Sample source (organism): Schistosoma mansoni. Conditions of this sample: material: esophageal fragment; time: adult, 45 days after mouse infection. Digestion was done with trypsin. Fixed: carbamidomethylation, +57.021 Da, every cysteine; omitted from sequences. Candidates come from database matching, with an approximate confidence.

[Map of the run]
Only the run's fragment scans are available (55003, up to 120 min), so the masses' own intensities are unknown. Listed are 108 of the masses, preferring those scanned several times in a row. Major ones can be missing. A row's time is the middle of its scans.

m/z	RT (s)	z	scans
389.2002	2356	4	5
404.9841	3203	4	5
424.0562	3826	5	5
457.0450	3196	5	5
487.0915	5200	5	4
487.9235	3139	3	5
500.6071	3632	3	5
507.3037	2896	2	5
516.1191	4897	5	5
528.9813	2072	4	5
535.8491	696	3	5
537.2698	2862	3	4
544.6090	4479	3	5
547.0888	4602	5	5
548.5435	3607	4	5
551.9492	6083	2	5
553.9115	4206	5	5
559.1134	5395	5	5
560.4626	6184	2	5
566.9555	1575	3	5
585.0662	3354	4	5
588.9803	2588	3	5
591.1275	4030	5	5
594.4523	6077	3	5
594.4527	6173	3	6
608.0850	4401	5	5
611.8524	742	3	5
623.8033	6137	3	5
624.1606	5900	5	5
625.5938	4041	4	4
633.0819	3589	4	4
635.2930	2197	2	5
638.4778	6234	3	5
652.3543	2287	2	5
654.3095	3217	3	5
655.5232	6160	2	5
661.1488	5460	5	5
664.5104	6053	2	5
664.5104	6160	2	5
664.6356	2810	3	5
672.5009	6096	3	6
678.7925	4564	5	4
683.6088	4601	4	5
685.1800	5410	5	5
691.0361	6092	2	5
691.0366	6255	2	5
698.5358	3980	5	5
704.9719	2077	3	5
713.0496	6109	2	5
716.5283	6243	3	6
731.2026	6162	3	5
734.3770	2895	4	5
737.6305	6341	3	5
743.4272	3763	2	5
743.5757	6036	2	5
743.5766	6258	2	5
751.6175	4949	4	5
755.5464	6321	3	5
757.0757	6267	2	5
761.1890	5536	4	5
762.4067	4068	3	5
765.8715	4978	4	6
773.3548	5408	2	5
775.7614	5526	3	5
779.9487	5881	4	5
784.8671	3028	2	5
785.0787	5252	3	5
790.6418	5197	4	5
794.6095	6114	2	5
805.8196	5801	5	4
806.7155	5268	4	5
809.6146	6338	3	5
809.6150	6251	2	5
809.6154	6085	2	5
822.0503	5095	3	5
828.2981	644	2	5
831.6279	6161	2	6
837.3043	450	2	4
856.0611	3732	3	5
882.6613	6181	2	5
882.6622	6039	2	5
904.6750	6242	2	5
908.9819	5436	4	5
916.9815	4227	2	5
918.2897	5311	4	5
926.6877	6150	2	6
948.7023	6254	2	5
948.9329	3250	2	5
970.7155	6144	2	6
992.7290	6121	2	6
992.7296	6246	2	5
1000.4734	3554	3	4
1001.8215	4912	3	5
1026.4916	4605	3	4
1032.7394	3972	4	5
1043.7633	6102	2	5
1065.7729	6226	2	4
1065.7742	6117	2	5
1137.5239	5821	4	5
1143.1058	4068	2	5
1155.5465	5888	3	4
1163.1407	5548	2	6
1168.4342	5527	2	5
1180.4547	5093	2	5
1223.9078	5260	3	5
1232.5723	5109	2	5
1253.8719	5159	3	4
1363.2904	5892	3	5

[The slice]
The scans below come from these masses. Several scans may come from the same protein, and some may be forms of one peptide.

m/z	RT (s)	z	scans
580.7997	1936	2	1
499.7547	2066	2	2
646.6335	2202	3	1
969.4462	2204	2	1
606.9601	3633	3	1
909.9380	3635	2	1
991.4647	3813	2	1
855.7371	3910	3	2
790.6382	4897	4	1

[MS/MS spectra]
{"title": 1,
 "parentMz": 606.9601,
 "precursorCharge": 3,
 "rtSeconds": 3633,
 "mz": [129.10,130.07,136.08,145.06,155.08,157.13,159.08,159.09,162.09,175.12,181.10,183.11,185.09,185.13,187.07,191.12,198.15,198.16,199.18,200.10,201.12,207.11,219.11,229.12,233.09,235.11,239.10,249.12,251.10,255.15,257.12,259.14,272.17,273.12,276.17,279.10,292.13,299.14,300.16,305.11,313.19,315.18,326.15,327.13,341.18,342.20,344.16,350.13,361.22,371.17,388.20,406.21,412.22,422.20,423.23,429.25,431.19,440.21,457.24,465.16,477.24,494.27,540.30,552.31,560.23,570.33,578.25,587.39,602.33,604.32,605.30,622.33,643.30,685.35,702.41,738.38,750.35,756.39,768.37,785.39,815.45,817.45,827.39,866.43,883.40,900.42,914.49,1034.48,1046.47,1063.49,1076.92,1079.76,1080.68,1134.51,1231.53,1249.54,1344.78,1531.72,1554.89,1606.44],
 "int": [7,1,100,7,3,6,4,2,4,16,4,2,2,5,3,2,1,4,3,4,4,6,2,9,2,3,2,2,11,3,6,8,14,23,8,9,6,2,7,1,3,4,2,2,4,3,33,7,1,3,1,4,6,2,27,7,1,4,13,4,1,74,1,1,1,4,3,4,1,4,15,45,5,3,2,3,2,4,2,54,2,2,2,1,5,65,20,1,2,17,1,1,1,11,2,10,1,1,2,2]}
Matches:
1. SGQAILDAYDYQAFTR [near certain, 99%]
Source protein: Spectrin alpha chain (A0A5K4F8H0)
Interpreted peaks: 136.08: Y immonium; 145.06: b2; 157.13: internal-AI-CO; 159.08: internal-DA-CO; 175.12: y1; 185.13: internal-AI; 187.07: internal-DA; 191.12: internal-AF-CO; 200.10: internal-QA; 201.12: internal-LD-CO; 207.11: internal-AY-CO; 219.11: internal-AF; 229.12: internal-LD; 235.11: internal-AY; 249.12: internal-FT; 251.10: internal-YD-CO; 257.12: internal-GQA; 259.14: y2-NH3; 273.12: b3; 276.17: y2; 279.10: internal-YD; 292.13: internal-YQ; 300.16: internal-LDA; 313.19: internal-QAI; 326.15: b4-H2O; 327.13: b4-NH3; 342.20: internal-ILD; 344.16: b4; 350.13: internal-DAY; 406.21: y3-NH3; 423.23: y3; 429.25: a5; 440.21: b5-NH3; 457.24: b5; 465.16: internal-DAYD; 477.24: y4-NH3; 494.27: y4; 552.31: b6-H2O; 570.33: b6; 604.32: y5-H2O; 605.30: y5-NH3; 622.33: y5; 685.35: b7; 738.38: b8-H2O; 756.39: b8; 768.37: y6-NH3; 785.39: y6; 883.40: y7-NH3; 900.42: y7; 1034.48: b10; 1063.49: y8; 1134.51: y9; 1231.53: y10-H2O; 1249.54: y10

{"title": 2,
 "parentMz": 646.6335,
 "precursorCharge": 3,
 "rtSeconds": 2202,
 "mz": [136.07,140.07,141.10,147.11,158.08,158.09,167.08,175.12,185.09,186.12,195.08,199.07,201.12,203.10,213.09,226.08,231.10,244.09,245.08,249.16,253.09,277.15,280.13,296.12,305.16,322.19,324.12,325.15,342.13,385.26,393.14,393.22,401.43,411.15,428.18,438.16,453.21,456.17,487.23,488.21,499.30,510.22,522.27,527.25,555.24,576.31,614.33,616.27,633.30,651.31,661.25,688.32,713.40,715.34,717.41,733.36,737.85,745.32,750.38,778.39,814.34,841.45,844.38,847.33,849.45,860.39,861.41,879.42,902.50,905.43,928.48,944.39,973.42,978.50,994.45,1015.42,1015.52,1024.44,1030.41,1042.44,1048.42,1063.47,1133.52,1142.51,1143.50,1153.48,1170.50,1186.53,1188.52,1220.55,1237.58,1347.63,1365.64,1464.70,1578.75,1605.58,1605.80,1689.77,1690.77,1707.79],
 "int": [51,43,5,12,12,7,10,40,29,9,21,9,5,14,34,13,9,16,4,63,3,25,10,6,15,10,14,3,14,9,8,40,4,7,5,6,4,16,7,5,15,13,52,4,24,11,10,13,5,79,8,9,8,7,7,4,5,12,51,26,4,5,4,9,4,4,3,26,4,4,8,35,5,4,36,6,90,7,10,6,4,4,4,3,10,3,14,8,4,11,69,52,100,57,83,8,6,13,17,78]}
Matches:
1. ETENVQSRDEVEEAFR [near certain, 99%]
Source protein: Spectrin alpha chain (A0A5K4F8H0)
Interpreted peaks: 158.09: y1-NH3; 175.12: y1; 203.10: a2; 213.09: b2-H2O; 226.08: internal-EN-H2O; 231.10: b2; 244.09: internal-EN; 245.08: internal-DE; 305.16: y2-NH3; 322.19: y2; 342.13: b3-H2O; 393.22: y3; 456.17: b4-H2O; 487.23: internal-QSRD; 488.21: internal-SRDE; 522.27: y4; 555.24: b5-H2O; 633.30: y5-H2O; 651.31: y5; 750.38: y6; 861.41: y7-H2O; 879.42: y7; 994.45: y8; 1042.44: b9-NH3; 1133.52: y9-NH3; 1170.50: b10-H2O; 1188.52: b10; 1220.55: y10-NH3; 1237.58: y10; 1347.63: y11-H2O; 1365.64: y11; 1464.70: y12; 1578.75: y13; 1689.77: y14-H2O; 1690.77: y14-NH3; 1707.79: y14
Probable second peptide in the scan: HDSLYESESIMAGTDRK, 3+, precursor 646.97. Ions: 147.11: y1; 253.09: b2; 453.21: b4; 576.31: y5; 616.27: b5; 745.32: b6; 778.39: y7; 978.50: y9; 1048.42: b9

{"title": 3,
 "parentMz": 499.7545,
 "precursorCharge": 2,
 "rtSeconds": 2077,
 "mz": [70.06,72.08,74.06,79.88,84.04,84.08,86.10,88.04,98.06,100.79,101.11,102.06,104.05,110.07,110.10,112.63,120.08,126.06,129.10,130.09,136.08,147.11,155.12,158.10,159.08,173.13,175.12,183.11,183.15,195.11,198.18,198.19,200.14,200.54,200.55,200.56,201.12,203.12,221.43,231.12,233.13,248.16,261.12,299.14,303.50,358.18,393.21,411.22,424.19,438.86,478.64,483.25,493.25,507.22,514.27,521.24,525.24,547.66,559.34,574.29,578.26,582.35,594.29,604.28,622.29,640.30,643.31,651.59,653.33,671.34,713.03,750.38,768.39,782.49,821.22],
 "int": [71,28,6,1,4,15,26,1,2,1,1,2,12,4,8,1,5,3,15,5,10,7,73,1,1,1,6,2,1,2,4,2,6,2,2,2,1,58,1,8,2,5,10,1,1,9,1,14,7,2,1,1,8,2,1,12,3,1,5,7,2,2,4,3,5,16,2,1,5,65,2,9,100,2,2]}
Matches:
1. VMPPYYTK [near certain, 99%]
Source protein: Spectrin alpha chain (A0A5K4F8H0)
Interpreted peaks: 70.06: P immonium; 72.08: V immonium; 74.06: T immonium; 84.08: K-NH3 immonium; 101.11: K immonium; 104.05: M immonium; 129.10: y1-H2O; 130.09: y1-NH3; 136.08: Y immonium; 147.11: y1; 195.11: internal-PP; 203.12: a2; 231.12: b2; 233.13: internal-PY-CO; 248.16: y2; 261.12: internal-PY; 358.18: internal-PPY; 393.21: y3-H2O; 411.22: y3; 424.19: internal-PYY; 521.24: internal-PPYY; 525.24: internal-PYYT; 574.29: y4; 622.29: internal-PPYYT; 653.33: y5-H2O; 671.34: y5; 750.38: y6-H2O; 768.39: y6

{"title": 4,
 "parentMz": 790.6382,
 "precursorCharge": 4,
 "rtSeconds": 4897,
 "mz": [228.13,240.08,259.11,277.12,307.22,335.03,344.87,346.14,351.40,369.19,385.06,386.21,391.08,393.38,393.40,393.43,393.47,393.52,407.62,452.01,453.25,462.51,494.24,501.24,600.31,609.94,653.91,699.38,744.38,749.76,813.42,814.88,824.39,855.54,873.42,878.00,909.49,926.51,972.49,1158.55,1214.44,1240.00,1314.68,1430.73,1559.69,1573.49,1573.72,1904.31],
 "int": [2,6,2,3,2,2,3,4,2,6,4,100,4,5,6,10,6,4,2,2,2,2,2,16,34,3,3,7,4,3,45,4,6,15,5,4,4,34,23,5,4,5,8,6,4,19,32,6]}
Matches:
1. ALGHDLHEVGEGQVDAEFESILNVVDPNR [very likely, 90%]
Source protein: Spectrin alpha chain (A0A5K4F8H0)
Interpreted peaks: 228.13: internal-QV; 259.11: internal-EF-H2O; 277.12: internal-EF; 369.19: y3-NH3; 386.21: y3; 494.24: b5; 501.24: y4; 600.31: y5; 699.38: y6; 744.38: b7; 813.42: y7; 814.88: b16^2+; 873.42: b8; 909.49: y8-NH3; 926.51: y8; 972.49: b9; 1158.55: b11

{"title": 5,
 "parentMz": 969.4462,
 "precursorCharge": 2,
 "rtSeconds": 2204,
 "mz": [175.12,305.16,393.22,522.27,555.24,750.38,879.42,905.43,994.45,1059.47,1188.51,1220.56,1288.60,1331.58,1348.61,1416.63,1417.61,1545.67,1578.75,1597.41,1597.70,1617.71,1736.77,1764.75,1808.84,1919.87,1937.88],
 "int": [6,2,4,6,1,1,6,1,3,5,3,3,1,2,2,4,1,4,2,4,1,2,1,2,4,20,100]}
The same neutral mass as scan 2, at another charge and at about the same time. Recurring here: that scan's b10, y1, y3, y4, y6, y7, y8 and y13.
Matches:
1. ETENVQSRDEVEEAFR [near certain, 99%]
Source protein: Spectrin alpha chain (A0A5K4F8H0)
Interpreted peaks: 175.12: y1; 305.16: y2-NH3; 393.22: y3; 522.27: y4; 555.24: b5-H2O; 750.38: y6; 879.42: y7; 994.45: y8; 1059.47: b9; 1188.51: b10; 1220.56: y10-NH3; 1348.61: y11-NH3; 1416.63: b12; 1545.67: b13; 1578.75: y13; 1808.84: y15; 1937.88: p

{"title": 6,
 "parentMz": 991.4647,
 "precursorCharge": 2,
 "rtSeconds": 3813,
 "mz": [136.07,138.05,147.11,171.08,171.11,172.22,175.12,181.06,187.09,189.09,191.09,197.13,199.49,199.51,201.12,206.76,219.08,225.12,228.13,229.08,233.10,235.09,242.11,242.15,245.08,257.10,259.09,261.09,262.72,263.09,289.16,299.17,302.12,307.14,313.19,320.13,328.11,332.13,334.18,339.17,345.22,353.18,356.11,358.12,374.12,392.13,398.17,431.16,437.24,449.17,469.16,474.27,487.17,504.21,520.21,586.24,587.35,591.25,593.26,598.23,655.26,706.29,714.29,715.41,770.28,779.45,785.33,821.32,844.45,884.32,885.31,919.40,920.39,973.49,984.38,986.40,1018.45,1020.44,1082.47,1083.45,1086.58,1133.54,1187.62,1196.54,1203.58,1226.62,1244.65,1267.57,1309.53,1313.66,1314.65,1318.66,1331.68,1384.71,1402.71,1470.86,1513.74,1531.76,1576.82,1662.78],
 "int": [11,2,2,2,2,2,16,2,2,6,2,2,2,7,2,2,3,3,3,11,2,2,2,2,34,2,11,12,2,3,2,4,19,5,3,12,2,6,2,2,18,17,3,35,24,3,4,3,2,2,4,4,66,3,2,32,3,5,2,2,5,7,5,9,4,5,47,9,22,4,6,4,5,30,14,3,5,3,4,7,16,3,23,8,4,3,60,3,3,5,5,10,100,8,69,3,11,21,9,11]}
Matches:
1. TSMMEASGTLEEQLEGIR [near certain, 99%]
Source protein: Spectrin alpha chain (A0A5K4F8H0)
Interpreted peaks: 171.08: b2-H2O; 171.11: internal-GI; 175.12: y1; 189.09: b2; 191.09: internal-SM-CO; 219.08: internal-SM; 233.10: internal-ME-CO; 235.09: internal-MM-CO; 242.15: internal-QL; 259.09: internal-EE; 261.09: internal-ME; 263.09: internal-MM; 302.12: b3-H2O; 320.13: b3; 332.13: internal-MEA; 345.22: y3; 374.12: internal-MME-H2O; 392.13: internal-MME; 474.27: y4; 587.35: y5; 715.41: y6; 844.45: y7; 973.49: y8; 1086.58: y9; 1187.62: y10; 1244.65: y11; 1313.66: y12-H2O; 1314.65: y12-NH3; 1331.68: y12; 1384.71: y13-H2O; 1402.71: y13; 1513.74: y14-H2O; 1531.76: y14; 1662.78: y15

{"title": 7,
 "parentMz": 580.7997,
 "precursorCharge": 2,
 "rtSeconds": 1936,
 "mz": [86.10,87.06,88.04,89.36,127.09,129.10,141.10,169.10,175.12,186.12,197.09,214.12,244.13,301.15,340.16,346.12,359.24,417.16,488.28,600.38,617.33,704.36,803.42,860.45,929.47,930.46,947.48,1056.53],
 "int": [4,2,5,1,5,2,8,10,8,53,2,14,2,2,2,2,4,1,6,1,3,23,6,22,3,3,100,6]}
Matches:
1. NVSGVSEEALR [near certain, 99%]
Source protein: Spectrin alpha chain (A0A5K4F8H0)
Interpreted peaks: 86.10: L/I immonium; 87.06: a1; 175.12: y1; 186.12: a2; 197.09: b2-NH3; 214.12: b2; 244.13: internal-VSG; 301.15: b3; 340.16: b4-H2O; 346.12: internal-SEE; 359.24: y3; 417.16: internal-SEEA; 488.28: y4; 617.33: y5; 704.36: y6; 803.42: y7; 860.45: y8; 929.47: y9-H2O; 947.48: y9

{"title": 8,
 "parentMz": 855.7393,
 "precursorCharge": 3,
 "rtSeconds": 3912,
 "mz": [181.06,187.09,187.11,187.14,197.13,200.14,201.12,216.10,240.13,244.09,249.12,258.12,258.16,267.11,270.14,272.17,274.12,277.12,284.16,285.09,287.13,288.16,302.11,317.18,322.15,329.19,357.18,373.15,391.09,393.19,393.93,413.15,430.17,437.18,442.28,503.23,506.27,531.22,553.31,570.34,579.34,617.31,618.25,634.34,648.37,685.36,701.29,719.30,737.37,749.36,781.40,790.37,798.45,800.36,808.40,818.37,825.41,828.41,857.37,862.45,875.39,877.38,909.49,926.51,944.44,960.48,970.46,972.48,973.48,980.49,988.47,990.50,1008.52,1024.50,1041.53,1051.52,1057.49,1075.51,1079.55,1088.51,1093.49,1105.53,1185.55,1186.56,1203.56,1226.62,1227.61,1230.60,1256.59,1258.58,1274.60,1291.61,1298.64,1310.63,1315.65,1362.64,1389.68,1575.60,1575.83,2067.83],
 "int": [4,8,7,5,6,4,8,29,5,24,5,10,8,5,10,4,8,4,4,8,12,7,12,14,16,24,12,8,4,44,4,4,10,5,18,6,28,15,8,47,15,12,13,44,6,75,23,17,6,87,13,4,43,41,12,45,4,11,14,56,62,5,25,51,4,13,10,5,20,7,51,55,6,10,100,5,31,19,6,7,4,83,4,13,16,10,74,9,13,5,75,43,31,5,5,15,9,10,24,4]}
Matches:
1. YTEHSTVGLSQAWDQLDQLAM[Oxidation]R [near certain, 99%]
Source protein: Spectrin alpha chain (A0A5K4F8H0)
Interpreted peaks: 201.12: internal-TV; 216.10: internal-SQ; 244.09: internal-DQ; 258.12: internal-AW; 258.16: y2-CH4SO; 267.11: internal-EH; 270.14: internal-STV-H2O; 287.13: internal-SQA; 288.16: internal-STV; 302.11: internal-WD; 322.15: y2; 329.19: y3-CH4SO; 357.18: internal-DQL; 373.15: internal-AWD; 393.19: y3; 430.17: internal-WDQ; 442.28: y4-CH4SO; 503.23: a4; 506.27: y4; 531.22: b4; 570.34: y5-CH4SO; 617.31: y5-NH3; 618.25: b5; 634.34: y5; 685.36: y6-CH4SO; 701.29: b6-H2O; 719.30: b6; 749.36: y6; 790.37: a7; 798.45: y7-CH4SO; 800.36: b7-H2O; 818.37: b7; 857.37: b8-H2O; 862.45: y7; 875.39: b8; 926.51: y8-CH4SO; 960.48: a9; 970.46: b9-H2O; 973.48: y8-NH3; 988.47: b9; 990.50: y8; 1041.53: y9-CH4SO; 1057.49: b10-H2O; 1075.51: b10; 1088.51: y9-NH3; 1105.53: y9; 1185.55: b11-H2O; 1203.56: b11; 1227.61: y10-CH4SO; 1256.59: b12-H2O; 1274.60: b12; 1291.61: y10; 1298.64: y11-CH4SO; 1362.64: y11

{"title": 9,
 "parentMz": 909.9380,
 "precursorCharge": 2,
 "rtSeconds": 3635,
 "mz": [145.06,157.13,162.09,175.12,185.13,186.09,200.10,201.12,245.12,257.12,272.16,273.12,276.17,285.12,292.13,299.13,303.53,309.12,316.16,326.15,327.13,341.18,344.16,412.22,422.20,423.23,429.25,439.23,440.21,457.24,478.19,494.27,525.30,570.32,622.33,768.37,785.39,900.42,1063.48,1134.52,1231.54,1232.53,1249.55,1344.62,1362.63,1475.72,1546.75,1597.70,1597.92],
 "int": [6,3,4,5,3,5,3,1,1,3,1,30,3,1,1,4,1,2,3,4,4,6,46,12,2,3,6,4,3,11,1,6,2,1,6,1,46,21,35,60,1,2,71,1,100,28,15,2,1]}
The same neutral mass as scan 1, in a different charge state and at about the same time. Shared peaks include scan 1's y3, y4, y5, y6, y7, y8, y9 and y10.
Matches:
1. SGQAILDAYDYQAFTR [near certain, 99%]
Source protein: Spectrin alpha chain (A0A5K4F8H0)
Interpreted peaks: 145.06: b2; 157.13: internal-AI-CO; 175.12: y1; 185.13: internal-AI; 186.09: internal-GQ; 200.10: internal-QA; 245.12: a3; 257.12: internal-GQA; 273.12: b3; 276.17: y2; 292.13: internal-YQ; 316.16: a4; 326.15: b4-H2O; 327.13: b4-NH3; 344.16: b4; 423.23: y3; 429.25: a5; 439.23: b5-H2O; 440.21: b5-NH3; 457.24: b5; 478.19: internal-DYQA; 494.27: y4; 570.32: b6; 622.33: y5; 768.37: y6-NH3; 785.39: y6; 900.42: y7; 1063.48: y8; 1134.52: y9; 1231.54: y10-H2O; 1232.53: y10-NH3; 1249.55: y10; 1344.62: y11-H2O; 1362.63: y11; 1475.72: y12; 1546.75: y13

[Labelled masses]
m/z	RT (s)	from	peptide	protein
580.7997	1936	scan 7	NVSGVSEEALR	Spectrin alpha chain (A0A5K4F8H0)
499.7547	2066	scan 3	VMPPYYTK	Spectrin alpha chain (A0A5K4F8H0)
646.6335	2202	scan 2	ETENVQSRDEVEEAFR	Spectrin alpha chain (A0A5K4F8H0)
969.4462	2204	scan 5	ETENVQSRDEVEEAFR	Spectrin alpha chain (A0A5K4F8H0)
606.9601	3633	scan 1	SGQAILDAYDYQAFTR	Spectrin alpha chain (A0A5K4F8H0)
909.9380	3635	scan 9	SGQAILDAYDYQAFTR	Spectrin alpha chain (A0A5K4F8H0)
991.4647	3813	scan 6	TSMMEASGTLEEQLEGIR	Spectrin alpha chain (A0A5K4F8H0)
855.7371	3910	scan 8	YTEHSTVGLSQAWDQLDQLAM[Oxidation]R	Spectrin alpha chain (A0A5K4F8H0)
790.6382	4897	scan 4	ALGHDLHEVGEGQVDAEFESILNVVDPNR	Spectrin alpha chain (A0A5K4F8H0)

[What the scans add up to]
- Scans 1, 2, 3, 4, 5, 6, 7, 8 and 9: 7 peptides of Spectrin alpha chain (A0A5K4F8H0). These scans cover residues 2173-2190, 2223-2244, 2257-2267, 2295-2323, 2340-2355 and 2385-2408 of its 2413 residues.